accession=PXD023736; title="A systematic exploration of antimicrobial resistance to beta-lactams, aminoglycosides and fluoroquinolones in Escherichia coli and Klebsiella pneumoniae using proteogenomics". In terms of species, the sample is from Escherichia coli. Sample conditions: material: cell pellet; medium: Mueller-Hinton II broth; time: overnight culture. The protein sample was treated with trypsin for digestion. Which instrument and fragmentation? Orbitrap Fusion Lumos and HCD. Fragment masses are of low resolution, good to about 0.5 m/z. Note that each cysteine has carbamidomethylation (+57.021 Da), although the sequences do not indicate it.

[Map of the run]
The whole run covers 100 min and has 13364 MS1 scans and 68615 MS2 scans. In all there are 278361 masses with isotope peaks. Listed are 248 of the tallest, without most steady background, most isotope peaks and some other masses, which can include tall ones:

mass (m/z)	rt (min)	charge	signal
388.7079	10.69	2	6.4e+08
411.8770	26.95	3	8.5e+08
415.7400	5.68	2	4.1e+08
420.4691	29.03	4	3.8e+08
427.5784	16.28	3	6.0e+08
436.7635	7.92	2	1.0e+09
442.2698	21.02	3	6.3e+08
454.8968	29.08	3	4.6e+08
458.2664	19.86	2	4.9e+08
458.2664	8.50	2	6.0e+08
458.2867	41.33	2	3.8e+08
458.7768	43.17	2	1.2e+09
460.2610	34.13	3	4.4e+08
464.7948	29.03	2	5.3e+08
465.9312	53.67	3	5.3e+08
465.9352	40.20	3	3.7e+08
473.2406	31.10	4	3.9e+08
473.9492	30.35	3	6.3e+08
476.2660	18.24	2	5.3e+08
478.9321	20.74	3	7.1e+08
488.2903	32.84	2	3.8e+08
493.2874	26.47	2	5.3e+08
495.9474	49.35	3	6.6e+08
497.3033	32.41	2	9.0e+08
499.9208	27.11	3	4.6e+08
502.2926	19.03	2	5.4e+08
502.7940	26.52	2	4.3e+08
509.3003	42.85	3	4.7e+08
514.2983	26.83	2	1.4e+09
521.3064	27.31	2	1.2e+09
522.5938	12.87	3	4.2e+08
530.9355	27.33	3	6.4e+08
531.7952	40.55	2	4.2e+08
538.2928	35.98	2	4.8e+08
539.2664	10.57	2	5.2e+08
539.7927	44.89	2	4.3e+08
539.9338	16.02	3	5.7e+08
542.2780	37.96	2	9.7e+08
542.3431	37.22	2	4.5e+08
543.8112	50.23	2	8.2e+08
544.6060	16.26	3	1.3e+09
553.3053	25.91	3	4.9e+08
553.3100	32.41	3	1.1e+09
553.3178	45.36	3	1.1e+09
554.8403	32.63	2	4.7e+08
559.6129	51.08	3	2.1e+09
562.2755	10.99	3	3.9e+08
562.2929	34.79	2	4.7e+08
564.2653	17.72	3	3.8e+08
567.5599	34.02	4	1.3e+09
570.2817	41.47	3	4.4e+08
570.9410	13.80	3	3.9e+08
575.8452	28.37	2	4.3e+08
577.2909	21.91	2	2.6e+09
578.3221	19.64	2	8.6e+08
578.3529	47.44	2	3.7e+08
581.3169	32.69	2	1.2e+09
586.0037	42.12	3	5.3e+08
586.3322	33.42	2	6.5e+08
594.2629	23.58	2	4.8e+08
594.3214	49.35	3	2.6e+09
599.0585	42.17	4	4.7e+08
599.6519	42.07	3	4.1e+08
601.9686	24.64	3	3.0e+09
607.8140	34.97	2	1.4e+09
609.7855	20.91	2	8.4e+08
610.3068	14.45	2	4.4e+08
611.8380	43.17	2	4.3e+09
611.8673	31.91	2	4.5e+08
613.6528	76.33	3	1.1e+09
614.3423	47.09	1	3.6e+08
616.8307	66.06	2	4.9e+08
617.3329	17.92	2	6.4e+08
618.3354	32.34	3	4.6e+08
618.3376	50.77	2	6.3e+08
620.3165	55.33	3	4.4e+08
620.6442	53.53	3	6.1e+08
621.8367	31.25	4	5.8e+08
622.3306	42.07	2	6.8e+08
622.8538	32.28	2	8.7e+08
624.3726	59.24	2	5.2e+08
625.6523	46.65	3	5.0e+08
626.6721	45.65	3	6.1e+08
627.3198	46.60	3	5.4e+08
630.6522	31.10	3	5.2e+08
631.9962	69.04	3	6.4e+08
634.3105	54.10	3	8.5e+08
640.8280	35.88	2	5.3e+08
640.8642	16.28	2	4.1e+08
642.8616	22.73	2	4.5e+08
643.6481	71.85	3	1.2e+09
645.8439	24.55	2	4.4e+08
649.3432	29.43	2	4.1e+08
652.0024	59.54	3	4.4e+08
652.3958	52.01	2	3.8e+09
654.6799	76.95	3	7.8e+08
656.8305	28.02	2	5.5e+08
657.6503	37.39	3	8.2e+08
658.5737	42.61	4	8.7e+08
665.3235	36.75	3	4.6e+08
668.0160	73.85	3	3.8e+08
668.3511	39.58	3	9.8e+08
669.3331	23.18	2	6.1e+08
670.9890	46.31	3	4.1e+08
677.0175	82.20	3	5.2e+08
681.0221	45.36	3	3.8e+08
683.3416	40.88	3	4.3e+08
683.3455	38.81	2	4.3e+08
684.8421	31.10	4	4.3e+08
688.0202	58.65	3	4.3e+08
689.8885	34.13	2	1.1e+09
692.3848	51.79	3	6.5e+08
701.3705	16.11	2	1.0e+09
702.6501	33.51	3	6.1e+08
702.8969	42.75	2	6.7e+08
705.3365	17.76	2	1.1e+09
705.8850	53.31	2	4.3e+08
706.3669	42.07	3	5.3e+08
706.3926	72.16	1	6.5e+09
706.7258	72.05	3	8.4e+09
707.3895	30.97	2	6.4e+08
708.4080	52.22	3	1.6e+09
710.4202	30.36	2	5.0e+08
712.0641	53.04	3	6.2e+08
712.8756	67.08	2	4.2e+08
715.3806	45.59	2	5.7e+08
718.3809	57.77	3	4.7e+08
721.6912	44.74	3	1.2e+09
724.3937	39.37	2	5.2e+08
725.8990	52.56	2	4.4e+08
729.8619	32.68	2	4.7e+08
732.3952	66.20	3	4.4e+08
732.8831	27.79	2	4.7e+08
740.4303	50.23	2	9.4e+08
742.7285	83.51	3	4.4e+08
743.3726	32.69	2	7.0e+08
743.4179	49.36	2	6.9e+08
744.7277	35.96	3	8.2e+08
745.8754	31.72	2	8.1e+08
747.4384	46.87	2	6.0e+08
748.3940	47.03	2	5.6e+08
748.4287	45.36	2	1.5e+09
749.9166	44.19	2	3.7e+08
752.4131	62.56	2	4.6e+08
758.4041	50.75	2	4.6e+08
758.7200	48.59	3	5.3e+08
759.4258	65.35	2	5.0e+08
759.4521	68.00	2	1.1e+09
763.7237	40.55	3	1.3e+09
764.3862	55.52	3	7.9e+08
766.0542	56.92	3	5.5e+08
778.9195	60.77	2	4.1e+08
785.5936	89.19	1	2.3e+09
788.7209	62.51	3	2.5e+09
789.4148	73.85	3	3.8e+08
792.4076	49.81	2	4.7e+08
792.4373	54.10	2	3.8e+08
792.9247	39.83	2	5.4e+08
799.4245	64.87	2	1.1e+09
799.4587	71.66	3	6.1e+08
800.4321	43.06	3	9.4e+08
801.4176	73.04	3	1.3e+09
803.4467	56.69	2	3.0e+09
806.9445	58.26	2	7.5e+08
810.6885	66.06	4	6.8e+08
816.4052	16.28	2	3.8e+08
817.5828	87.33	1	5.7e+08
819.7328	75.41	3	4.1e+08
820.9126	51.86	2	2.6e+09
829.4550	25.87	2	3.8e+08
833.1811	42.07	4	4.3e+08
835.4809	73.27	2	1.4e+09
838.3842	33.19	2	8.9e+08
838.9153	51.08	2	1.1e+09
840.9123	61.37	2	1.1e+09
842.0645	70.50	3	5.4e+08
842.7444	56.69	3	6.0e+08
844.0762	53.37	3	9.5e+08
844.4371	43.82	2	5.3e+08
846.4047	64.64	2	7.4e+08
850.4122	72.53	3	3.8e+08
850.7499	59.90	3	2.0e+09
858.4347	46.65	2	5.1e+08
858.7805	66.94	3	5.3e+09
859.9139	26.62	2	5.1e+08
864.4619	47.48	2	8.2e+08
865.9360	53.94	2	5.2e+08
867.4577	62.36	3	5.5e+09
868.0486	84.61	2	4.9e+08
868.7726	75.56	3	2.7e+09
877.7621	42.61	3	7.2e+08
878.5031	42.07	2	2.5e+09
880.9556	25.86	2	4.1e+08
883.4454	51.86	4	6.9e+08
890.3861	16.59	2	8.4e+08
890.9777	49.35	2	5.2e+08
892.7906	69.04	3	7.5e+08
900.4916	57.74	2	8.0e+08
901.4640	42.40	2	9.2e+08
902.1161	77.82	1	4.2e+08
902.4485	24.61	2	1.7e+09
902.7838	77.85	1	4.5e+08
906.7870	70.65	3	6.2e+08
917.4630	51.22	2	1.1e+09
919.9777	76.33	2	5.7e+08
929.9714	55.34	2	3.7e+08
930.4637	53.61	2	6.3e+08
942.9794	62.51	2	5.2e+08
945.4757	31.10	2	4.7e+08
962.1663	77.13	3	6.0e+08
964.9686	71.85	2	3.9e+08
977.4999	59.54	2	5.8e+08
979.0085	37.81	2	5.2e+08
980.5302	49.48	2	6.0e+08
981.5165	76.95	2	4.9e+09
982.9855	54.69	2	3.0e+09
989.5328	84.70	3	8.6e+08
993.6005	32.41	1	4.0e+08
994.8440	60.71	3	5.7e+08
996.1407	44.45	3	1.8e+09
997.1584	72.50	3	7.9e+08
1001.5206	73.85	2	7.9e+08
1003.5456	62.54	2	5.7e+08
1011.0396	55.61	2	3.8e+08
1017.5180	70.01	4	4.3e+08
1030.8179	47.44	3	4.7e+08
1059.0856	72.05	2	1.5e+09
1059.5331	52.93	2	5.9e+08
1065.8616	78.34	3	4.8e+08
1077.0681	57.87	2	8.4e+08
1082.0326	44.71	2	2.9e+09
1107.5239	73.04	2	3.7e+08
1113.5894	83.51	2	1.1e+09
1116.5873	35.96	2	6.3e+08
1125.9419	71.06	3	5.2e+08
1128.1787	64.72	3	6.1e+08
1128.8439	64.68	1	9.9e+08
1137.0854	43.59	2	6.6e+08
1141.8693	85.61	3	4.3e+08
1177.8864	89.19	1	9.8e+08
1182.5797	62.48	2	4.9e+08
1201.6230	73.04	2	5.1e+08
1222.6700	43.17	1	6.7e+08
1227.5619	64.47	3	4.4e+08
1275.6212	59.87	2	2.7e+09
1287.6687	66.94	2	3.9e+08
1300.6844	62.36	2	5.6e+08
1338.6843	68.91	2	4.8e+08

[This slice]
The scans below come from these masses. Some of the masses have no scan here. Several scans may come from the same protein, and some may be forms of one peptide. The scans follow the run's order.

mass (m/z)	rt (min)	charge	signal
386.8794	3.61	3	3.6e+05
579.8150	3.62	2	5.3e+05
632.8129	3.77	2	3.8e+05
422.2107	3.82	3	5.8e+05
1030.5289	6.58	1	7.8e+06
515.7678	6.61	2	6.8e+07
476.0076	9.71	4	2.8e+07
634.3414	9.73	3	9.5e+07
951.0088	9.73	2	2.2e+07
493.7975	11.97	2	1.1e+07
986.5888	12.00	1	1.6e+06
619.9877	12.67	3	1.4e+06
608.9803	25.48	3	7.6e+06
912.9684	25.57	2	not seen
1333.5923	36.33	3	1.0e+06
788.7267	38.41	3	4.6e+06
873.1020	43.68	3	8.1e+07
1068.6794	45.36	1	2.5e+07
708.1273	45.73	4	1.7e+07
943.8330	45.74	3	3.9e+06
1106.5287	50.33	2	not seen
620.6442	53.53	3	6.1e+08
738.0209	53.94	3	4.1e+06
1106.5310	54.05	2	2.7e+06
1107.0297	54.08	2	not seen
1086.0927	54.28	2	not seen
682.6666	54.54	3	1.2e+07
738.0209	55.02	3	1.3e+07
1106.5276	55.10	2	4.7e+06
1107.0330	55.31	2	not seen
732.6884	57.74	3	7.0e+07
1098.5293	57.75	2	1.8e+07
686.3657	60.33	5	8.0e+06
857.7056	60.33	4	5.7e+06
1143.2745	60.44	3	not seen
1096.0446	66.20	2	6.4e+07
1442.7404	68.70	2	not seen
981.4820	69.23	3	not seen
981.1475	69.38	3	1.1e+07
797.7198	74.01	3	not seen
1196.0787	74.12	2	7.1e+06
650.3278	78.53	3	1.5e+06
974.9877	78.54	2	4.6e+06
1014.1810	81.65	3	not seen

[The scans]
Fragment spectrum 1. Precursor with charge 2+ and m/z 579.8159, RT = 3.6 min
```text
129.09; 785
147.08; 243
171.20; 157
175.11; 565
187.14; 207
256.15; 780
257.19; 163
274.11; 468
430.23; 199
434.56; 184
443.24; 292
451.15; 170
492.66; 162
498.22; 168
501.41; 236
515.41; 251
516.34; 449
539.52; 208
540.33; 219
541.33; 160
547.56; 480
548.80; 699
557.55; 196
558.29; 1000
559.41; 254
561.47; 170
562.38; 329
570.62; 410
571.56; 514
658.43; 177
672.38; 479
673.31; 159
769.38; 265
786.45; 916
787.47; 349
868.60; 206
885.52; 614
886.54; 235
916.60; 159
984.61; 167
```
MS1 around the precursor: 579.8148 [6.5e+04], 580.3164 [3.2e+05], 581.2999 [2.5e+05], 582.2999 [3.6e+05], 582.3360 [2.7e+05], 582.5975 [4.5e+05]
Assigned peaks: 558.29: y5+, 672.38: y6+, 786.45: y7+, 885.52: y8+, 984.61: y9+, 175.11: b2+, 274.11: b3+, 129.09: y1-H2O+, 540.33: y5-H2O+, 769.38: y7-NH3+, 256.15: b3-H2O+, 147.08: y1+ or a2+, 443.24: y4-H2O+ or y8++, 570.62: p-H2O++, 559.41: y5+ isotope, 673.31: y6+ isotope, 787.47: y7+ isotope, 886.54: y8+ isotope
Putative peptide: SSVVNNPTGRK (secure, 99%)
Source protein: Stationary-phase-induced ribosome-associated protein (sra, P68193)

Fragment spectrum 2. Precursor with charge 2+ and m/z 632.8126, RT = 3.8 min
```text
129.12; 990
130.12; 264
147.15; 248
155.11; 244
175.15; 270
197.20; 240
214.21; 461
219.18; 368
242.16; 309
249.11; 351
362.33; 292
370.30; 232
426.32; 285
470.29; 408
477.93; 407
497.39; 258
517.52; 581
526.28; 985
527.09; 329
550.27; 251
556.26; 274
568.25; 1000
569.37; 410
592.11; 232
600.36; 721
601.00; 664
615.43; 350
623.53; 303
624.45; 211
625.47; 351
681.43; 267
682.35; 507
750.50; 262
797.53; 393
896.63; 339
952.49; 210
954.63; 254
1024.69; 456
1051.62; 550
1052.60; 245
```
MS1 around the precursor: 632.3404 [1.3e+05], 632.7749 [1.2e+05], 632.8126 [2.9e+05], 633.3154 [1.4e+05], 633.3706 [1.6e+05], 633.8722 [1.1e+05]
Assigned peaks: 147.15: y1+, 362.33: y3+, 556.26: y5+, 750.50: y7+, 954.63: y9+, 477.93: y9++, 1051.62: y10+, 526.28: y10++, 214.21: b2+, 129.12: y1-H2O+, 197.20: b2-NH3+, 497.39: b5-H2O+, 681.43: a7+, 623.53: p-H2O++, 1052.60: y10+ isotope
Putative peptide: VNPGFGHGHSQK (secure, 99%)
Source protein: Diaminopimelate decarboxylase (lysA, P00861)

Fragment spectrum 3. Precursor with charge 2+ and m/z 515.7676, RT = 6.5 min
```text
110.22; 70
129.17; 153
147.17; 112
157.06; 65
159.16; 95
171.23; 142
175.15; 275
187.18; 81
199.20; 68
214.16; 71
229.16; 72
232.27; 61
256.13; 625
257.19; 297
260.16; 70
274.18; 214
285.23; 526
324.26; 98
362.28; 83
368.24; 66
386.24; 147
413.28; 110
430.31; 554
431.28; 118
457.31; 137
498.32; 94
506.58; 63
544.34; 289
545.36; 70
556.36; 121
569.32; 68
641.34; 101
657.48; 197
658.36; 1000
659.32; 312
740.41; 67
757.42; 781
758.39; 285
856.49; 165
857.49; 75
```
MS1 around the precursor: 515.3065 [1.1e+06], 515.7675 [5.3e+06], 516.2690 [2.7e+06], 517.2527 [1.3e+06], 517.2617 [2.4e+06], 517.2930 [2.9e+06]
Compared with scan 1, the neutral mass is about 128.10 Da lighter. Recurring here: scan 1's b3+. Shifted by that mass: that scan's y5+ to 430.31 (y4+ here), y6+ to 544.34 (y5+ here), y7+ to 658.36 (y6+ here), y8+ to 757.42 (y7+ here).
Assigned peaks: 232.27: y2+, 430.31: y4+, 544.34: y5+, 658.36: y6+, 757.42: y7+, 274.18: b3+, 214.16: y2-H2O+, 413.28: y4-NH3+, 641.34: y6-NH3+, 740.41: y7-NH3+, 157.06: b2-H2O+, 256.13: b3-H2O+, 147.17: a2+, 175.15: b2+ or y1+, 856.49: y8+ or b9+, 431.28: y4+ isotope, 545.36: y5+ isotope, 659.32: y6+ isotope, 758.39: y7+ isotope
Putative peptide: SSVVNNPTGR (secure, 99%)
Source protein: Stationary-phase-induced ribosome-associated protein (sra, P68193)

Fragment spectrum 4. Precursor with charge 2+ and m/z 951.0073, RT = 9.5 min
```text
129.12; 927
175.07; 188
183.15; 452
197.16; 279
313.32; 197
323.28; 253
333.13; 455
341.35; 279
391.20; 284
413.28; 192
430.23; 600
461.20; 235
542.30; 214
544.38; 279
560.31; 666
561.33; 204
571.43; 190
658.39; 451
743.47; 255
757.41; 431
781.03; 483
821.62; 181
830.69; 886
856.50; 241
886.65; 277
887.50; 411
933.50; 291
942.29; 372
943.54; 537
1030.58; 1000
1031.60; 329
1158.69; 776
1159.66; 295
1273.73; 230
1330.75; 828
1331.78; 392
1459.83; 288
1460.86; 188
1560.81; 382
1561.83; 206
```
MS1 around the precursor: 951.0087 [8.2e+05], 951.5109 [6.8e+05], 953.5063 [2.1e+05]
Compared with scan 3, the neutral mass is about 870.48 Da heavier. The peaks in common include that scan's y4+, y5+, y6+ and y7+.
Assigned peaks: 175.07: y1+, 333.13: y3+, 430.23: y4+, 544.38: y5+, 658.39: y6+, 757.41: y7+, 856.50: y8+, 943.54: y9+, 1030.58: y10+, 1158.69: y11+, 1273.73: y12+, 1330.75: y13+, 1459.83: y14+, 1560.81: y15+, 781.03: y15++, 830.69: y16++, 341.35: b3+, 571.43: b5+, 743.47: b7+, 413.28: y4-NH3+, 821.62: y16-H2O++, 323.28: b3-H2O+, 313.32: a3+, 942.29: p-H2O++, 1031.60: y10+ isotope, 1159.66: y11+ isotope, 1331.78: y13+ isotope, 1460.86: y14+ isotope, 1561.83: y15+ isotope
Putative peptide: KIVTEGDKSSVVNNPTGR (secure, 99%)
Source protein: Stationary-phase-induced ribosome-associated protein (sra, P68193)

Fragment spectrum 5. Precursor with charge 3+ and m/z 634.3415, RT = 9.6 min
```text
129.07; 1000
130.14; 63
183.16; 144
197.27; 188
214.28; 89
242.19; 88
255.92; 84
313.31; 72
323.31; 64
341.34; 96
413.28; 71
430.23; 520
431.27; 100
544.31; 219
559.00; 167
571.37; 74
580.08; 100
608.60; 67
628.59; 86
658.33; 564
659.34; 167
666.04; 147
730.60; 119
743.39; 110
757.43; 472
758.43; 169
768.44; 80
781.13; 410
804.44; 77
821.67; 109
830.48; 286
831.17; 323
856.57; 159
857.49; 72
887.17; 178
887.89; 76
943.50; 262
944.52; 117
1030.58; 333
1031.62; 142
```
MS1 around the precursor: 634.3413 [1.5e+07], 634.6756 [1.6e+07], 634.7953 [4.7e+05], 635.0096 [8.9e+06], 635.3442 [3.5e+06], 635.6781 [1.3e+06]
Same neutral mass as scan 4, at another charge and at about the same time. Recurring here: scan 4's y5+, y6+, y7+, y8+, y9+, y10+, y15++ and y16++.
Assigned peaks: 430.23: y4+, 544.31: y5+, 658.33: y6+, 757.43: y7+, 856.57: y8+, 943.50: y9+, 1030.58: y10+, 580.08: y11++, 666.04: y13++, 730.60: y14++, 781.13: y15++, 830.48: y16++, 887.17: y17++, 242.19: b2+, 341.34: b3+, 571.37: b5+, 743.39: b7+, 413.28: y4-NH3+, 821.67: y16-H2O++, 323.31: b3-H2O+, 313.31: a3+, 431.27: y4+ isotope, 659.34: y6+ isotope, 758.43: y7+ isotope, 857.49: y8+ isotope, 944.52: y9+ isotope, 1031.62: y10+ isotope
Putative peptide: KIVTEGDKSSVVNNPTGR (secure, 99%)
Source protein: Stationary-phase-induced ribosome-associated protein (sra, P68193)

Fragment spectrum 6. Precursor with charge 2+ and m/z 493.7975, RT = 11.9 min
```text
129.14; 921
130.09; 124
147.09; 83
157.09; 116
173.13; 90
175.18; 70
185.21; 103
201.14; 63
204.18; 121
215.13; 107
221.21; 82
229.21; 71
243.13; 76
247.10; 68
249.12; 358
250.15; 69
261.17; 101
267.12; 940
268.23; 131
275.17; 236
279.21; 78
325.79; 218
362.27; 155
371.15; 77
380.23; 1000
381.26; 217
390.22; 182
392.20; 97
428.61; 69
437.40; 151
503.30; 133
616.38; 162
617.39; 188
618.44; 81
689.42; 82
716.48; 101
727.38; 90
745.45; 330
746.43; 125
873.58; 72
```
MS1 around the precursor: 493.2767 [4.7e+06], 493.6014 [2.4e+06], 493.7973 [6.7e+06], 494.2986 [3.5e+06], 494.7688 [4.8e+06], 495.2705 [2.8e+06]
Assigned peaks: 147.09: y1+, 204.18: y2+, 275.17: y3+, 390.22: y4+, 503.30: y5+, 616.38: y6+, 745.45: y7+, 873.58: y8+, 437.40: y8++, 371.15: b3+, 392.20: b7++, 129.14: y1-H2O+, 727.38: y7-H2O+, 746.43: y7+ isotope
Putative peptide: LKELIDAGK (secure, 99%)
Source protein: Fumarate hydratase class I, anaerobic (fumB, P14407)

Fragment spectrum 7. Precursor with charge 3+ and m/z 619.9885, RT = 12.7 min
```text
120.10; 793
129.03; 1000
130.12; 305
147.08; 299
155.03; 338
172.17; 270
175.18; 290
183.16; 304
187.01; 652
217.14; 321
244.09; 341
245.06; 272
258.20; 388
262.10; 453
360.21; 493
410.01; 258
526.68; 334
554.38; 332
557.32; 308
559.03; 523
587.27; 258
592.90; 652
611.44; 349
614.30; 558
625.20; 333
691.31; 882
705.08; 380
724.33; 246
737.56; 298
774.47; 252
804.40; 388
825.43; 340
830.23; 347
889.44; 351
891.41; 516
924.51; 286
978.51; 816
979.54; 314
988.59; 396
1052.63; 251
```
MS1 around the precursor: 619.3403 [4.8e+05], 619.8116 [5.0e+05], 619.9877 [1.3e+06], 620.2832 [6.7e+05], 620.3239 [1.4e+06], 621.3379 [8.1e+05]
Assigned peaks: 147.08: y1+, 774.47: y6+, 889.44: y7+, 988.59: y8+, 559.03: y9++, 830.23: y15++, 724.33: b8-H2O+, 172.17: a2+, 129.03: y1-H2O+ or b3++, 614.30: p-H2O+++
Putative peptide: QAGEGEAVKVDLNRPM[Oxidation]K (probable, 90%)
Source protein: Fumarate hydratase class I, anaerobic (fumB, P14407)

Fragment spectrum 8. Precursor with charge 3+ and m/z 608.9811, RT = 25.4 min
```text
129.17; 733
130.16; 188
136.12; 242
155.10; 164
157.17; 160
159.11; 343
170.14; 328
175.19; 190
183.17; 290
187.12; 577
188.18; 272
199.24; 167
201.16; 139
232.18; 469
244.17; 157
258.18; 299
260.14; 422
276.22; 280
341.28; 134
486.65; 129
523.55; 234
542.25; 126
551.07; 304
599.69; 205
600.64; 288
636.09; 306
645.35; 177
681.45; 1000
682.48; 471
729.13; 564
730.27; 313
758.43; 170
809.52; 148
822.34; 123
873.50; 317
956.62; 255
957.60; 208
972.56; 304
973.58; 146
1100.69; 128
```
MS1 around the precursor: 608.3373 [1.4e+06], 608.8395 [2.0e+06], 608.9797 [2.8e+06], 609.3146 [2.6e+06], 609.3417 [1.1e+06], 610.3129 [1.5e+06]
Assigned peaks: 645.35: y5+, 758.43: y6+, 873.50: y7+, 972.56: y8+, 1100.69: y9+, 551.07: y9++, 600.64: y10++, 636.09: y11++, 729.13: y13++, 822.34: y15++, 183.17: b2+, 129.17: y1-H2O+, 260.14: y2-H2O+, 155.10: a2+, 486.65: y8++ or y13+++, 973.58: y8+ isotope
Putative peptide: [Gln->pyro-Glu]-QAGEGEAVKVDLNRPMK (secure, 99%)
Source protein: Fumarate hydratase class I, anaerobic (fumB, P14407)

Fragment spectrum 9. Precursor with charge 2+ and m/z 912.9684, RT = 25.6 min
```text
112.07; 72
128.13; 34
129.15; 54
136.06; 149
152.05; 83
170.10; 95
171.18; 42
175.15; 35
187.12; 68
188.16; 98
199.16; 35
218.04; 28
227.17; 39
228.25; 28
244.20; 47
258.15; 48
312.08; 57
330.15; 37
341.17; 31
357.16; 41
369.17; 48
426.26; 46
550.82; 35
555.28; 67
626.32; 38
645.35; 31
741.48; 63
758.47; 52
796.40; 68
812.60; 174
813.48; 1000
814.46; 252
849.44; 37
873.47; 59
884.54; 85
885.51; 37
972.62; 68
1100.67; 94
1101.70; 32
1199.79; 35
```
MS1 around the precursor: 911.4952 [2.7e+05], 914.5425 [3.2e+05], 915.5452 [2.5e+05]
Same neutral mass as scan 8, at another charge and at about the same time. Shared peaks include that scan's y5+, y6+, y7+, y8+, y9+ and y9++.
Assigned peaks: 645.35: y5+, 758.47: y6+, 873.47: y7+, 972.62: y8+, 1100.67: y9+, 550.82: y9++, 1199.79: y10+, 112.07: b1+, 369.17: b4+, 426.26: b5+, 555.28: b6+, 626.32: b7+, 129.15: y1-H2O+, 357.16: y3-H2O+, 741.48: y6-NH3+, 341.17: a4+, 1101.70: y9+ isotope
Putative peptide: [Gln->pyro-Glu]-QAGEGEAVKVDLNRPMK (secure, 99%)
Source protein: Fumarate hydratase class I, anaerobic (fumB, P14407)

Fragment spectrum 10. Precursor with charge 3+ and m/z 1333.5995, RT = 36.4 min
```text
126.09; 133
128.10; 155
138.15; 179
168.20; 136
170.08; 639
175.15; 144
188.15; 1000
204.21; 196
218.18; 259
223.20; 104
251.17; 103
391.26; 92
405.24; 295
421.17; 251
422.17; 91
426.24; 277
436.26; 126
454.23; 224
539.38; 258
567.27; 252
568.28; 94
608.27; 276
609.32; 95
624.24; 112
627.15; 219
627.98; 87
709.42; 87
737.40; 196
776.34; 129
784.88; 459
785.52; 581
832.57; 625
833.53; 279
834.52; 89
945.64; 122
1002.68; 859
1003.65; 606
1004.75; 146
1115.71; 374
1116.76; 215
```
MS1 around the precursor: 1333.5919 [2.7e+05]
Assigned peaks: none made
Putative peptide: not identified

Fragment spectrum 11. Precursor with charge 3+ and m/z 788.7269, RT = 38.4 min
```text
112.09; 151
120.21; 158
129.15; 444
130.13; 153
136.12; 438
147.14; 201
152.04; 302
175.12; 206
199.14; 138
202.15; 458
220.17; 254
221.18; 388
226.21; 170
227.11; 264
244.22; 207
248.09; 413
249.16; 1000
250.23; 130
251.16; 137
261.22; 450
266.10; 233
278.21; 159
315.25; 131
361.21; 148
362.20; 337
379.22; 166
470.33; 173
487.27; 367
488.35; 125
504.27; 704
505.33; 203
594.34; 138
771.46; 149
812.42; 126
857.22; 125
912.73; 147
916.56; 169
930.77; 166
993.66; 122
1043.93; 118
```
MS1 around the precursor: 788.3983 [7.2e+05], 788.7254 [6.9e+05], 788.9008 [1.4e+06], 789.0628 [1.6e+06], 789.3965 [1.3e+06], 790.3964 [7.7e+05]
Assigned peaks: 147.14: y1+, 261.22: y2+, 487.27: y4+, 993.66: y16++, 266.10: b2+, 379.22: b3+, 315.25: b5++, 129.15: y1-H2O+, 470.33: y4-NH3+, 248.09: b2-H2O+, 249.16: b2-NH3+, 361.21: b3-H2O+, 362.20: b3-NH3+, 244.22: y4++ or y2-NH3+, 120.21: F immonium, 136.12: Y immonium, 488.35: y4+ isotope
Putative peptide: QHLYSISDEQLRPYFPENK (probable, 90%)
Source protein: Oligopeptidase A (prlC, P27298)

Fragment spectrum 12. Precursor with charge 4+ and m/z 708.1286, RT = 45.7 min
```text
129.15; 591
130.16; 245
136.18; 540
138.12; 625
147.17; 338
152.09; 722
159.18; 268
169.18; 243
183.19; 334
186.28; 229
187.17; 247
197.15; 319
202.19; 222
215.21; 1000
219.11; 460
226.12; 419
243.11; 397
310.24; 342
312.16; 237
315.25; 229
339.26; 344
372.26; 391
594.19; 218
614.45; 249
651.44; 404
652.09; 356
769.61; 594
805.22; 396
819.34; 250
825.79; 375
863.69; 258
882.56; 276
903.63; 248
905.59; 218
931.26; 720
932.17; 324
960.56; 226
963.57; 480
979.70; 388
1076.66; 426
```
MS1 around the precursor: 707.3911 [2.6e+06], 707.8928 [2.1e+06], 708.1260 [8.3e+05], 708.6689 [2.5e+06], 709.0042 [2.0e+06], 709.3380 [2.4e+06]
Assigned peaks: 147.17: y1+, 315.25: y3+, 372.26: y4+, 769.61: y7+, 882.56: y8+, 979.70: y9+, 931.26: y16++, 825.79: y22+++, 243.11: b2+, 129.15: y1-H2O+, 215.21: a2+, 136.18: Y immonium
Putative peptide: ELIDAGKELPQYIKDHPIYYAGPAK (probable, 90%)
Source protein: Fumarate hydratase class I, anaerobic (fumB, P14407)

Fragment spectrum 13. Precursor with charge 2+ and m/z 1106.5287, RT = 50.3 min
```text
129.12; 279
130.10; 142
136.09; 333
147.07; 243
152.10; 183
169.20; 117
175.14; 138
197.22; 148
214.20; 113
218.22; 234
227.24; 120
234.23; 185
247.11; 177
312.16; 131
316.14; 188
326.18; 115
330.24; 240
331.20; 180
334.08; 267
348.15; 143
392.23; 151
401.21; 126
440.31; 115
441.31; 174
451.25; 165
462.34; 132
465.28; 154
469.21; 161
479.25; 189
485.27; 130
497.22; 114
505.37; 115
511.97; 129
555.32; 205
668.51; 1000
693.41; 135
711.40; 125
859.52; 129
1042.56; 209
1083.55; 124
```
Assigned peaks: 147.07: y1+, 218.22: y2+, 331.20: y3+, 462.34: y4+, 247.11: b2+, 334.08: b3+, 497.22: b4+, 129.12: y1-H2O+, 316.14: b3-H2O+, 469.21: a4+, 136.09: Y immonium
Putative peptide: MDSYVDLLQSHGGSM[Oxidation]IMLAK (favoured, 80%) or MDSYVDLLQSHGGSMIM[Oxidation]LAK (outside chance, 5%)
These differ only in where the modification sits.
Source protein: Fumarate hydratase class I, anaerobic (fumB, P14407)

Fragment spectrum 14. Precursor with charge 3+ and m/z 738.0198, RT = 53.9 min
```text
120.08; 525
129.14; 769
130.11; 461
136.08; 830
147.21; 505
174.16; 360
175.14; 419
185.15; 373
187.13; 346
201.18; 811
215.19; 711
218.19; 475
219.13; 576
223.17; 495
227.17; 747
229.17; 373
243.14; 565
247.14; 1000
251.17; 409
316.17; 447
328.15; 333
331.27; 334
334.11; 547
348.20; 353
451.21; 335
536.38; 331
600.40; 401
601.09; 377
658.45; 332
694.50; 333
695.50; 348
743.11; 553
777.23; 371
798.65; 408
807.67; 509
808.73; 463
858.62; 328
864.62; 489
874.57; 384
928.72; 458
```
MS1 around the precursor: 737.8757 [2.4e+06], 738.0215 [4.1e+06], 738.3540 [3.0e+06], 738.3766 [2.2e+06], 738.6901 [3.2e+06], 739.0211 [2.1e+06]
Assigned peaks: 147.21: y1+, 218.19: y2+, 331.27: y3+, 858.62: y16++, 247.14: b2+, 334.11: b3+, 129.14: y1-H2O+, 219.13: a2+, 136.08: Y immonium
Putative peptide: MDSYVDLLQSHGGSM[Oxidation]IMLAK (uncertain, 60%) or MDSYVDLLQSHGGSMIM[Oxidation]LAK (outside chance, 25%)
These differ only in where the modification sits.
Source protein: Fumarate hydratase class I, anaerobic (fumB, P14407)

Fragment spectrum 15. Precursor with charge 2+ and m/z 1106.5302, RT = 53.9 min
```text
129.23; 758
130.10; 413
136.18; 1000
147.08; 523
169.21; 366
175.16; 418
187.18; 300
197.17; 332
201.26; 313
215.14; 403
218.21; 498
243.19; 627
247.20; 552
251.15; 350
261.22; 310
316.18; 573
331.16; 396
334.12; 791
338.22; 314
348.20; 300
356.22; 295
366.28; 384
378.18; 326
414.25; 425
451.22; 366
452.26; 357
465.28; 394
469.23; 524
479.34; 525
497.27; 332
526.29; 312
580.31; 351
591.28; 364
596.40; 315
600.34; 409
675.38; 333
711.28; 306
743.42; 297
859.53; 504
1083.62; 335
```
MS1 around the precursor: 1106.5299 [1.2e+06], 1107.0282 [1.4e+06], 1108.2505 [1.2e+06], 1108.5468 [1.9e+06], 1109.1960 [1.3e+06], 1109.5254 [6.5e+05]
Assigned peaks: 147.08: y1+, 218.21: y2+, 331.16: y3+, 591.28: y5+, 247.20: b2+, 334.12: b3+, 497.27: b4+, 596.40: b5+, 711.28: b6+, 316.18: b3-H2O+, 136.18: Y immonium
Putative peptide: MDSYVDLLQSHGGSMIM[Oxidation]LAK (uncertain, 50%) or MDSYVDLLQSHGGSM[Oxidation]IMLAK (outside chance, 35%)
These differ only in where the modification sits.
Source protein: Fumarate hydratase class I, anaerobic (fumB, P14407)

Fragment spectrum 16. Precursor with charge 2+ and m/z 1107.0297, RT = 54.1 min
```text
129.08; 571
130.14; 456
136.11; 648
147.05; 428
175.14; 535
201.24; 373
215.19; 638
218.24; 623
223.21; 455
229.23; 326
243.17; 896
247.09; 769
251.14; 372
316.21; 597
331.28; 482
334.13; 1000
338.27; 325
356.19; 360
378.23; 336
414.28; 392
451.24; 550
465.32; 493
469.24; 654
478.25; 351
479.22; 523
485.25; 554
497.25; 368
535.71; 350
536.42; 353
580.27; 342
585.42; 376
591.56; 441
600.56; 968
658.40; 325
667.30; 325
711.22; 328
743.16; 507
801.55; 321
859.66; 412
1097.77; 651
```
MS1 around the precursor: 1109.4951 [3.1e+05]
Assigned peaks: 147.05: y1+, 218.24: y2+, 331.28: y3+, 478.25: y4+, 247.09: b2+, 334.13: b3+, 497.25: b4+, 711.22: b6+, 479.22: b4-H2O+, 1097.77: p-H2O++, 136.11: Y immonium
Putative peptide: MDSYVDLLQSHGGSMIM[Oxidation]LAK picked at isotope +1 (favoured, 75%) or MDSYVDLLQSHGGSM[Oxidation]IMLAK picked at isotope +1 (outside chance, 10%)
These differ only in where the modification sits.
Source protein: Fumarate hydratase class I, anaerobic (fumB, P14407)

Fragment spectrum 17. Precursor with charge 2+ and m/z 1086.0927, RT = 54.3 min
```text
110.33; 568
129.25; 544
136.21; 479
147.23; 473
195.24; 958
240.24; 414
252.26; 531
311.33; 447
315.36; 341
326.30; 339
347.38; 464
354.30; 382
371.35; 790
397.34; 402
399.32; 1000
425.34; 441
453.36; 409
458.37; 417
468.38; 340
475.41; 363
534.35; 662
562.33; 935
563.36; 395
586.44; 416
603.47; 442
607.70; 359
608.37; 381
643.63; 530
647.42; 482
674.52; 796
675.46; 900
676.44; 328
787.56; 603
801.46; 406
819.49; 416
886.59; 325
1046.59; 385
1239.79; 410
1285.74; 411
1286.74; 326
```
Assigned peaks: 147.23: y1+, 347.38: y3+, 475.41: y4+, 603.47: y5+, 674.52: y6+, 787.56: y7+, 886.59: y8+, 1239.79: y13+, 195.24: b2+, 252.26: b3+, 399.32: b4+, 562.33: b5+, 675.46: b6+, 819.49: b8+, 1046.59: b11+, 1285.74: b14+, 643.63: b14++, 129.25: y1-H2O+, 801.46: b8-H2O+, 534.35: a5+, 647.42: a6+, 136.21: Y immonium, 563.36: b5+ isotope, 676.44: b6+ isotope, 1286.74: b14+ isotope
Putative peptide: HGGFYLGSIGGPAAVLAQQSIK (probable, 90%)
Source protein: Fumarate hydratase class I, anaerobic (fumB, P14407)

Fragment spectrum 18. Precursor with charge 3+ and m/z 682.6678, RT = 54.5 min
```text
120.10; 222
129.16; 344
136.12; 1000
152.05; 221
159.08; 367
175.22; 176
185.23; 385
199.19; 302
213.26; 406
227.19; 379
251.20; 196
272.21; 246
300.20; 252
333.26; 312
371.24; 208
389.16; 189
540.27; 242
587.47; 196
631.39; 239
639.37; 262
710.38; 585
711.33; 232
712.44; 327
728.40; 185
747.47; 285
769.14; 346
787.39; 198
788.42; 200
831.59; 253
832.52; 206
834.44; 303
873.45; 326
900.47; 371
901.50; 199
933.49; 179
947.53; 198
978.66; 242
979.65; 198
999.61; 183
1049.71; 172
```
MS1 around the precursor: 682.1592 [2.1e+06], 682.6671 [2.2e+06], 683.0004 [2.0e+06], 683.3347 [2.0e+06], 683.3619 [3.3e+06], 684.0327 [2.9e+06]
Assigned peaks: 333.26: y2+, 389.16: y6++, 834.44: y7+, 947.53: y8+, 587.47: y10++, 251.20: b2+, 540.27: b4+, 639.37: b5+, 710.38: b6+, 873.45: b7+, 129.16: y1-H2O+, 136.12: Y immonium, 159.08: W immonium, 711.33: b6+ isotope
Putative peptide: HLECVAYPELGMEAIWK (secure, 99%)
Source protein: Fumarate hydratase class I, anaerobic (fumB, P14407)

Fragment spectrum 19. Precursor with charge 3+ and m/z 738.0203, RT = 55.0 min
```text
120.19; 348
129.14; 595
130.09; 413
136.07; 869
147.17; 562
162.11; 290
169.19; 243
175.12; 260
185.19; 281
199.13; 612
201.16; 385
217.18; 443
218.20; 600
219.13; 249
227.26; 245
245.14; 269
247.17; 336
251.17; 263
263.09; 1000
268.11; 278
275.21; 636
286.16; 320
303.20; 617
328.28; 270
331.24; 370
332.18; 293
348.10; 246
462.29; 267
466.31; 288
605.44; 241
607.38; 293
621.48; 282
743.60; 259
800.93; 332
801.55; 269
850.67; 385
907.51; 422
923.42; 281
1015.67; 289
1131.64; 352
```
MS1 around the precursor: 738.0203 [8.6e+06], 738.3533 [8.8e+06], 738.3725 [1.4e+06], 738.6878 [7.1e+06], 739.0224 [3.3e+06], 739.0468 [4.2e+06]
Assigned peaks: 147.17: y1+, 218.20: y2+, 331.24: y3+, 462.29: y4+, 907.51: y9+, 1131.64: y11+, 743.60: y14++, 800.93: y15++, 850.67: y16++, 263.09: b2+, 129.14: y1-H2O+, 201.16: y2-NH3+, 621.48: y12-H2O++, 245.14: b2-H2O+, 120.19: a1+, 136.07: Y immonium
Putative peptide: M[Oxidation]DSYVDLLQSHGGSMIMLAK (secure, 99%)
Source protein: Fumarate hydratase class I, anaerobic (fumB, P14407)

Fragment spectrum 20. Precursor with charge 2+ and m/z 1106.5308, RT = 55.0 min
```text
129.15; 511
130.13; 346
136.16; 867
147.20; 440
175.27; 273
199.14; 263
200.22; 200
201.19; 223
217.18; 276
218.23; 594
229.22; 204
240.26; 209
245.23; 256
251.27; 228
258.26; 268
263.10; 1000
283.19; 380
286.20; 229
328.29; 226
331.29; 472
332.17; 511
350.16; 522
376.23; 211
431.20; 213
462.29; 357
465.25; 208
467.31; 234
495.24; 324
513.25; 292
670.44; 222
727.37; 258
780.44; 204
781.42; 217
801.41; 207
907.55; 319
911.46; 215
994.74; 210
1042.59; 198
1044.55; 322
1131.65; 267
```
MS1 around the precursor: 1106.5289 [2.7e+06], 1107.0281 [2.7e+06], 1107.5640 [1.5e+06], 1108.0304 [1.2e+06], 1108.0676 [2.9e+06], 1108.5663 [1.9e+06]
The same neutral mass as scan 19, in a different charge state and at about the same time. Recurring here: scan 19's b2+, y1+, y2+, y3+, y4+, y9+ and y11+.
Assigned peaks: 147.20: y1+, 218.23: y2+, 331.29: y3+, 462.29: y4+, 907.55: y9+, 1044.55: y10+, 1131.65: y11+, 263.10: b2+, 350.16: b3+, 513.25: b4+, 727.37: b6+, 129.15: y1-H2O+, 201.19: y2-NH3+, 245.23: b2-H2O+, 332.17: b3-H2O+, 495.24: b4-H2O+, 136.16: Y immonium
Putative peptide: M[Oxidation]DSYVDLLQSHGGSMIMLAK (secure, 99%)
Source protein: Fumarate hydratase class I, anaerobic (fumB, P14407)

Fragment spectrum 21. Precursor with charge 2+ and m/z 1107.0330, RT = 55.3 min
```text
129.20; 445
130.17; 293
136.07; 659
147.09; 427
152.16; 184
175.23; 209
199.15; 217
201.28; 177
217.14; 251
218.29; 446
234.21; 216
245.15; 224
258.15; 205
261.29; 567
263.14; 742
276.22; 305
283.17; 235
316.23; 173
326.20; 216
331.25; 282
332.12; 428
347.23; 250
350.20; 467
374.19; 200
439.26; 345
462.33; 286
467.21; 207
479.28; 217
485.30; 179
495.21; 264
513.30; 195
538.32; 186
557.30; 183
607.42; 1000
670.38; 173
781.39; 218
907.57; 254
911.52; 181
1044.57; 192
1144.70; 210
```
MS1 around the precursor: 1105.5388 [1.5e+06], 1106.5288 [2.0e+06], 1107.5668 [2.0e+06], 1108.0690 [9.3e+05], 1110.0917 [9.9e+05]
Assigned peaks: 147.09: y1+, 218.29: y2+, 331.25: y3+, 462.33: y4+, 907.57: y9+, 1044.57: y10+, 263.14: b2+, 350.20: b3+, 513.30: b4+, 129.20: y1-H2O+, 201.28: y2-NH3+, 245.15: b2-H2O+, 332.12: b3-H2O+, 495.21: b4-H2O+, 485.30: a4+, 557.30: y11-H2O++ or y5-H2O+, 136.07: Y immonium
Putative peptide: M[Oxidation]DSYVDLLQSHGGSMIMLAK picked at isotope +1 (probable, 90%)
Source protein: Fumarate hydratase class I, anaerobic (fumB, P14407)

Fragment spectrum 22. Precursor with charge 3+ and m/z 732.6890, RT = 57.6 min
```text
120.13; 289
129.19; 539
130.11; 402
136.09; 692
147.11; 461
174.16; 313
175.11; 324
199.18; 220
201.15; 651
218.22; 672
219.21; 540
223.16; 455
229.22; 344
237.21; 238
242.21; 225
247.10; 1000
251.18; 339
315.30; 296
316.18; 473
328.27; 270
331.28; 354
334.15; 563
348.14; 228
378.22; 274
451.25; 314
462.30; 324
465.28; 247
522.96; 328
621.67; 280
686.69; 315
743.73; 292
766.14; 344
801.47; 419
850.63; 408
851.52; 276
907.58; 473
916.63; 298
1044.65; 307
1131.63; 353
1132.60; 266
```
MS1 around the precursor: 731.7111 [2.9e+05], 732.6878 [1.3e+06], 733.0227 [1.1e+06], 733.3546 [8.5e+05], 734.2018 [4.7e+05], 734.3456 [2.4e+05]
Compared with scan 19, the neutral mass is about 15.99 Da lighter. Recurring here: that scan's y1+, y2+, y3+, y4+, y9+, y11+ and y14++. Shifted by that mass: scan 19's b2+ to 247.10.
Assigned peaks: 147.11: y1+, 218.22: y2+, 331.28: y3+, 462.30: y4+, 907.58: y9+, 1044.65: y10+, 522.96: y10++, 1131.63: y11+, 378.22: y11+++, 686.69: y13++, 743.73: y14++, 247.10: b2+, 334.15: b3+, 129.19: y1-H2O+, 316.18: b3-H2O+, 621.67: y17+++ or y12-H2O++, 850.63: y16++ or y8+, 136.09: Y immonium, 1132.60: y11+ isotope
Putative peptide: MDSYVDLLQSHGGSMIMLAK (secure, 99%)
Source protein: Fumarate hydratase class I, anaerobic (fumB, P14407)

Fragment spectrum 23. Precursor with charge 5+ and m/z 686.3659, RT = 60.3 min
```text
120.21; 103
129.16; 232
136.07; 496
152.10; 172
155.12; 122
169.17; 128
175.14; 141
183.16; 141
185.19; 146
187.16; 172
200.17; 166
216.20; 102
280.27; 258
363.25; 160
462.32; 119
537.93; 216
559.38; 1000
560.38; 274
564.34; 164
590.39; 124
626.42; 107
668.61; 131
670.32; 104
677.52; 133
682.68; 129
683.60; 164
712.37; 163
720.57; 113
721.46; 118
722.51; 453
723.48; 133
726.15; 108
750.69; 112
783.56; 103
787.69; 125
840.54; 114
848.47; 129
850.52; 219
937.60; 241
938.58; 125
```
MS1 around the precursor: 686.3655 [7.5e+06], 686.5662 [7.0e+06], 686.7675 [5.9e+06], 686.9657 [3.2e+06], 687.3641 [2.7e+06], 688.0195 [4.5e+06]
Assigned peaks: 175.14: y1+, 363.25: y3+, 462.32: y4+, 559.38: y5+, 280.27: y5++, 722.51: y6+, 850.52: y7+, 937.60: y8+, 200.17: b2+, 848.47: b16++, 183.16: b2-NH3+, 136.07: Y immonium, 560.38: y5+ isotope, 723.48: y6+ isotope, 938.58: y8+ isotope
Putative peptide: QAGEGEAVKVDLNRPMKEILAQLSQYPVSTR (probable, 90%)
Source protein: Fumarate hydratase class I, anaerobic (fumB, P14407)

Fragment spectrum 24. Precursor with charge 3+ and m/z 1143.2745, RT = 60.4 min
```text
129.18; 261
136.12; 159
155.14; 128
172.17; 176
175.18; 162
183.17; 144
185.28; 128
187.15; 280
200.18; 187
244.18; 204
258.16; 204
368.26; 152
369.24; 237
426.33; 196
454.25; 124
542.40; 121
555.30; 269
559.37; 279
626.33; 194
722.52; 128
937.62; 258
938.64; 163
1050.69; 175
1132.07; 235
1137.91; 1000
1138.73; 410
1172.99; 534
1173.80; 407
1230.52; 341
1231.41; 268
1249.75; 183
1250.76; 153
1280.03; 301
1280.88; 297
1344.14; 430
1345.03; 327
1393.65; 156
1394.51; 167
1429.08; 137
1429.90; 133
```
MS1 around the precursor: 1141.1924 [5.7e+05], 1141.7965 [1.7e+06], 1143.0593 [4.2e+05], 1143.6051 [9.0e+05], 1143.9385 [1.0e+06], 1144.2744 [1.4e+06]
Same neutral mass as scan 23, in a different charge state and at about the same time. Recurring here: that scan's b2+, y1+, y5+, y6+ and y8+.
Assigned peaks: 175.18: y1+, 559.37: y5+, 722.52: y6+, 937.62: y8+, 1050.69: y9+, 1249.75: y11+, 1172.99: y20++, 1230.52: y21++, 1280.03: y22++, 1344.14: y23++, 1393.65: y24++, 1429.08: y25++, 200.18: b2+, 129.18: b3++, 258.16: y2-H2O+, 542.40: y5-NH3+, 183.17: b2-NH3+, 368.26: b4-H2O+, 369.24: b4-NH3+, 555.30: b6-NH3+, 626.33: b7-NH3+, 172.17: a2+, 136.12: Y immonium, 938.64: y8+ isotope, 1250.76: y11+ isotope
Putative peptide: QAGEGEAVKVDLNRPMKEILAQLSQYPVSTR (probable, 90%)
Source protein: Fumarate hydratase class I, anaerobic (fumB, P14407)

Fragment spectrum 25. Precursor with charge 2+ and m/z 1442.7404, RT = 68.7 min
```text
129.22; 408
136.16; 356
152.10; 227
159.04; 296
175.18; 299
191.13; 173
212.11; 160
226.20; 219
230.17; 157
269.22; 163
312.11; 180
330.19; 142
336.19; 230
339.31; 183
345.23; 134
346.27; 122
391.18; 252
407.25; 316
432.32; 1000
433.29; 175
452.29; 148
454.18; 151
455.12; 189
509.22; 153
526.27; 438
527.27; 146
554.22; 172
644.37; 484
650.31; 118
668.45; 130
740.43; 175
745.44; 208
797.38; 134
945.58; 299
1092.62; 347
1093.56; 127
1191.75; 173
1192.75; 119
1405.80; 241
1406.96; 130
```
Assigned peaks: 175.18: y1+, 432.32: y4+, 644.37: y6+, 745.44: y7+, 945.58: y9+, 1092.62: y10+, 1191.75: y11+, 1405.80: y13+, 391.18: b4+, 554.22: b5+, 740.43: b6+, 797.38: b7+, 191.13: a2+, 526.27: a5+, 136.16: Y immonium, 159.04: W immonium, 433.29: y4+ isotope, 1093.56: y10+ isotope, 1192.75: y11+ isotope, 1406.96: y13+ isotope
Putative peptide: AFDGYWGTKPQIDTLVFSITPDASVR (probable, 90%)
Source protein: Dipeptide-binding protein (dppA, P23847)

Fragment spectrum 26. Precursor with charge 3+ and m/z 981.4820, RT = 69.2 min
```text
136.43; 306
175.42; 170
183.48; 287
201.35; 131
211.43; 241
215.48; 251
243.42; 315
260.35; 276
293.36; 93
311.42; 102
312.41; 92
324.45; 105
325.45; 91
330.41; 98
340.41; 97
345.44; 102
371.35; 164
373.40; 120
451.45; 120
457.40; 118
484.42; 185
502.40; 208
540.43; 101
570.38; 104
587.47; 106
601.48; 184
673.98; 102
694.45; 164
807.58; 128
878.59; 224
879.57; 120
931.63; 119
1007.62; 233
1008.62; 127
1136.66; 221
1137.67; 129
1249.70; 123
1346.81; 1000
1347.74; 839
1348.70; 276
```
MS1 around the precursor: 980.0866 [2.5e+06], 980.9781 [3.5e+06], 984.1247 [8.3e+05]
Assigned peaks: none made
Putative peptide: no reliable match

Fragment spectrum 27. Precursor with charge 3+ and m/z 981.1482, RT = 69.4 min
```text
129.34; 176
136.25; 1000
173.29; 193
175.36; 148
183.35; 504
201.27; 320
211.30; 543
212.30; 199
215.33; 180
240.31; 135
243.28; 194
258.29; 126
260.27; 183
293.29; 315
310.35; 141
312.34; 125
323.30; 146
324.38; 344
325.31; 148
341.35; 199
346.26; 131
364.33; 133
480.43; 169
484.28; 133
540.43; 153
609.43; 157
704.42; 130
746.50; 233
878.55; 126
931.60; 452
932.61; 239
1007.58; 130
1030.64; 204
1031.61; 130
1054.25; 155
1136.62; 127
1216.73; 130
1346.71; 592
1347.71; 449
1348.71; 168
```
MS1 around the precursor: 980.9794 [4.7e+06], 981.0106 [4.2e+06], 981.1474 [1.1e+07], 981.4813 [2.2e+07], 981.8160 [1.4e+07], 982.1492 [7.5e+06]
Assigned peaks: 310.35: y2+, 480.43: y4+, 609.43: y5+, 746.50: y6+, 931.60: y8+, 1030.64: y9+, 1216.73: y10+, 1054.25: y18++, 201.27: b2+, 364.33: b3+, 293.29: y2-NH3+, 346.26: b3-H2O+, 704.42: b6-H2O+, 173.29: a2+, 136.25: Y immonium, 1031.61: y9+ isotope
Putative peptide: EAYEQTLPLLSEYSTWVGQHEGLYK (secure, 99%)
Source protein: Oligopeptidase A (prlC, P27298)

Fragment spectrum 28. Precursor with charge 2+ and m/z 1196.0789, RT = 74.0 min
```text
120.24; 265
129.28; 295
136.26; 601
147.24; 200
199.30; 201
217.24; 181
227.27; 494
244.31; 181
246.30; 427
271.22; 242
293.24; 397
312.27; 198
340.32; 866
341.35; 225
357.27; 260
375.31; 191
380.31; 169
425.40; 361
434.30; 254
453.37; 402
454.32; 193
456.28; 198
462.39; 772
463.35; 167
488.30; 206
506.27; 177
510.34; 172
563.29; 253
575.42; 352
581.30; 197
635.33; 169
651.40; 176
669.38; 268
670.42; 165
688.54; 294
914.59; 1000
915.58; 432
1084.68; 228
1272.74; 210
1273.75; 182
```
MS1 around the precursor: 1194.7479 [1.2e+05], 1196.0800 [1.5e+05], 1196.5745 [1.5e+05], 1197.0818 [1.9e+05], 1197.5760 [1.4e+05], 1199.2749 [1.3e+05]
Assigned peaks: 147.24: y1+, 246.30: y2+, 375.31: y3+, 462.39: y4+, 575.42: y5+, 688.54: y6+, 914.59: y8+, 1084.68: y10+, 1272.74: y12+, 244.31: b3+, 129.28: y1-H2O+, 357.27: y3-H2O+, 120.24: F immonium, 136.26: Y immonium, 463.35: y4+ isotope, 915.58: y8+ isotope, 1273.75: y12+ isotope
Putative peptide: VSGGSYEYFEGMGLPELISEVK (probable, 90%)
Source protein: Dipeptide-binding protein (dppA, P23847)

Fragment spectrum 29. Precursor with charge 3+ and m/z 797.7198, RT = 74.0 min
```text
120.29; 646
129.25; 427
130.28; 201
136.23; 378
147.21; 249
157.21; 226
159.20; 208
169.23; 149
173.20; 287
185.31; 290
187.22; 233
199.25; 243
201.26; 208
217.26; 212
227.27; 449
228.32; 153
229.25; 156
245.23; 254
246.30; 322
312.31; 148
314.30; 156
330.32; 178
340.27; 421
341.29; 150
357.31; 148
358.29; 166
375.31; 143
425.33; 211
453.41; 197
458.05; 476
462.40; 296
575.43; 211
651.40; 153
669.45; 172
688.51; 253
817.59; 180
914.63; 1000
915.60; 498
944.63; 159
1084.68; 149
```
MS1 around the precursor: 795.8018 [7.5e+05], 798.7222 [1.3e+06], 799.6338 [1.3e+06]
The same neutral mass as scan 28, at another charge and at about the same time. The peaks in common include scan 28's y1+, y2+, y3+, y4+, y5+, y6+, y8+ and y10+.
Assigned peaks: 147.21: y1+, 246.30: y2+, 375.31: y3+, 462.40: y4+, 575.43: y5+, 688.51: y6+, 817.59: y7+, 914.63: y8+, 458.05: y8++, 1084.68: y10+, 187.22: b2+, 129.25: y1-H2O+, 229.25: y2-NH3+, 357.31: y3-H2O+, 358.29: y3-NH3+, 169.23: b2-H2O+, 159.20: a2+, 120.29: F immonium, 136.23: Y immonium, 915.60: y8+ isotope
Putative peptide: VSGGSYEYFEGMGLPELISEVK (probable, 90%)
Source protein: Dipeptide-binding protein (dppA, P23847)

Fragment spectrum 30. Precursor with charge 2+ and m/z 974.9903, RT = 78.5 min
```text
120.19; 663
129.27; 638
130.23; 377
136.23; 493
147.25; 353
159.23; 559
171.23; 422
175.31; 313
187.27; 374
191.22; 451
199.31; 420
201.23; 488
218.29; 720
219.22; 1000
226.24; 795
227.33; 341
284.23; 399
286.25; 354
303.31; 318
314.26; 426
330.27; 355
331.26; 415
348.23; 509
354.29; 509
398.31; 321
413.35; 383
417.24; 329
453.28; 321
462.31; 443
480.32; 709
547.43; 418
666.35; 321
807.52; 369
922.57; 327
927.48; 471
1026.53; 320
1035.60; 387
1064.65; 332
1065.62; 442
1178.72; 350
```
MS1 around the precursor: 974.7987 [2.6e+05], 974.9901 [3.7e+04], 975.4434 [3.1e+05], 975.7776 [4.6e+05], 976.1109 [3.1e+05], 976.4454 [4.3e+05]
Assigned peaks: 147.25: y1+, 218.29: y2+, 331.26: y3+, 547.43: y5+, 807.52: y7+, 922.57: y8+, 1035.60: y9+, 219.22: b2+, 348.23: b3+, 462.31: b4+, 129.27: y1-H2O+, 330.27: b3-H2O+, 191.22: a2+, 201.23: b2-H2O+ or y2-NH3+
Putative peptide: M[Oxidation]AENPQQVLDFLTDLAK (secure, 99%)
Source protein: Oligopeptidase A (prlC, P27298)

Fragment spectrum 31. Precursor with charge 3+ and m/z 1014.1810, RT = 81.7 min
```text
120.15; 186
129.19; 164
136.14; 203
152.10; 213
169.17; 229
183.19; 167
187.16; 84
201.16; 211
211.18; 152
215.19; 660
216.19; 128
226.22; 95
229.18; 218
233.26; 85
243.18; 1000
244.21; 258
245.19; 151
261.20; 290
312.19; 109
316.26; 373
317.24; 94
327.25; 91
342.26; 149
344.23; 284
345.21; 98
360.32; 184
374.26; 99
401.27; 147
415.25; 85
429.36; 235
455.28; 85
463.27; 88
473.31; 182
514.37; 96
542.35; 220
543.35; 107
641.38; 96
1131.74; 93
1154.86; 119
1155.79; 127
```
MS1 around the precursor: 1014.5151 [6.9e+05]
Assigned peaks: 261.20: y2+, 360.32: y3+, 473.31: y4+, 1154.86: y20++, 243.18: b2+, 342.26: b3+, 129.19: y1-H2O+, 455.28: y4-H2O+, 215.19: a2+, 120.15: F immonium
Putative peptide: IEVEDFPAFILVDDKGNDFFQQIVNK (uncertain, 60%)
Source protein: Fumarate hydratase class I, anaerobic (fumB, P14407), if the peptide is right

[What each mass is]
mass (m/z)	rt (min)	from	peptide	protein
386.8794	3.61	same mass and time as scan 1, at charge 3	SSVVNNPTGRK	sra
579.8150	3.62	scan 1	SSVVNNPTGRK	sra
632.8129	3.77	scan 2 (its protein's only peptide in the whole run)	VNPGFGHGHSQK	lysA (rests on one peptide)
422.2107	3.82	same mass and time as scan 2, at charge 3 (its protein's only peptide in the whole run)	VNPGFGHGHSQK	lysA (rests on one peptide)
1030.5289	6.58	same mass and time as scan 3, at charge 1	SSVVNNPTGR	sra
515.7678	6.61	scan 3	SSVVNNPTGR	sra
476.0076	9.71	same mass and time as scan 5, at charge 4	KIVTEGDKSSVVNNPTGR	sra
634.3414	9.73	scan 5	KIVTEGDKSSVVNNPTGR	sra
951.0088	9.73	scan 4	KIVTEGDKSSVVNNPTGR	sra
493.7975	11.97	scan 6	LKELIDAGK	fumB
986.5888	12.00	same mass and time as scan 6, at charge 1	LKELIDAGK	fumB
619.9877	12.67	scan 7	QAGEGEAVKVDLNRPM[Oxidation]K	fumB
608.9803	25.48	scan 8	[Gln->pyro-Glu]-QAGEGEAVKVDLNRPMK	fumB
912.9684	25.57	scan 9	[Gln->pyro-Glu]-QAGEGEAVKVDLNRPMK	fumB
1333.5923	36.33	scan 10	unassigned	-
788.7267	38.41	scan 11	QHLYSISDEQLRPYFPENK	prlC
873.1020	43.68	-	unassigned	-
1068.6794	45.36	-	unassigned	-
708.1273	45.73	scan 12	ELIDAGKELPQYIKDHPIYYAGPAK	fumB
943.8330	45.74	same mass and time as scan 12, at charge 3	ELIDAGKELPQYIKDHPIYYAGPAK	fumB
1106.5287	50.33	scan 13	MDSYVDLLQSHGGSM[Oxidation]IMLAK (site uncertain)	fumB
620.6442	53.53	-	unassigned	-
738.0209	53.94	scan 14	MDSYVDLLQSHGGSM[Oxidation]IMLAK (site uncertain)	fumB
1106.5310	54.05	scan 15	MDSYVDLLQSHGGSMIM[Oxidation]LAK (site uncertain)	fumB
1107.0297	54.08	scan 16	MDSYVDLLQSHGGSMIM[Oxidation]LAK picked at isotope +1 (site uncertain)	fumB
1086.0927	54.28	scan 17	HGGFYLGSIGGPAAVLAQQSIK	fumB
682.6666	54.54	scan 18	HLECVAYPELGMEAIWK	fumB
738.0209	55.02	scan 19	M[Oxidation]DSYVDLLQSHGGSMIMLAK	fumB
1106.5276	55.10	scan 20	M[Oxidation]DSYVDLLQSHGGSMIMLAK	fumB
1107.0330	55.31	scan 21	M[Oxidation]DSYVDLLQSHGGSMIMLAK picked at isotope +1	fumB
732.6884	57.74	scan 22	MDSYVDLLQSHGGSMIMLAK	fumB
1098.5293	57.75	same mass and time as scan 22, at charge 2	MDSYVDLLQSHGGSMIMLAK	fumB
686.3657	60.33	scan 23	QAGEGEAVKVDLNRPMKEILAQLSQYPVSTR	fumB
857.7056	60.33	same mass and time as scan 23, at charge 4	QAGEGEAVKVDLNRPMKEILAQLSQYPVSTR	fumB
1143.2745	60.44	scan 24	QAGEGEAVKVDLNRPMKEILAQLSQYPVSTR	fumB
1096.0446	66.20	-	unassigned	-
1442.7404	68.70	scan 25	AFDGYWGTKPQIDTLVFSITPDASVR	dppA
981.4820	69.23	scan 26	unassigned	-
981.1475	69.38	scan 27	EAYEQTLPLLSEYSTWVGQHEGLYK	prlC
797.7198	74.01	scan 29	VSGGSYEYFEGMGLPELISEVK	dppA
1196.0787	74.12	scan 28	VSGGSYEYFEGMGLPELISEVK	dppA
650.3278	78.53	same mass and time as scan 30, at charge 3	M[Oxidation]AENPQQVLDFLTDLAK	prlC
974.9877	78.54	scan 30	M[Oxidation]AENPQQVLDFLTDLAK	prlC
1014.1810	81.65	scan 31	IEVEDFPAFILVDDKGNDFFQQIVNK (uncertain)	fumB, if the peptide is right

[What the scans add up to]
- Scans 1, 3, 4 and 5: 3 peptides of Stationary-phase-induced ribosome-associated protein (sra, P68193). These scans cover residues 22-40 of its 45 residues.
- Scans 6, 7, 8, 9, 12, 13, 14, 15, 16, 17, 18, 19, 20, 21, 22, 23 and 24: 7 peptides of Fumarate hydratase class I, anaerobic (fumB, P14407). These scans cover residues 352-382, 400-426, 444-463 and 477-515 of its 548 residues. Scan 31 may belong here too.
- Scans 11, 27 and 30: 3 peptides of Oligopeptidase A (prlC, P27298). These scans cover residues 84-108, 287-303 and 343-361 of its 680 residues.
- Scans 25, 28 and 29: 2 peptides of Dipeptide-binding protein (dppA, P23847). These scans cover residues 135-156 and 228-253 of its 535 residues.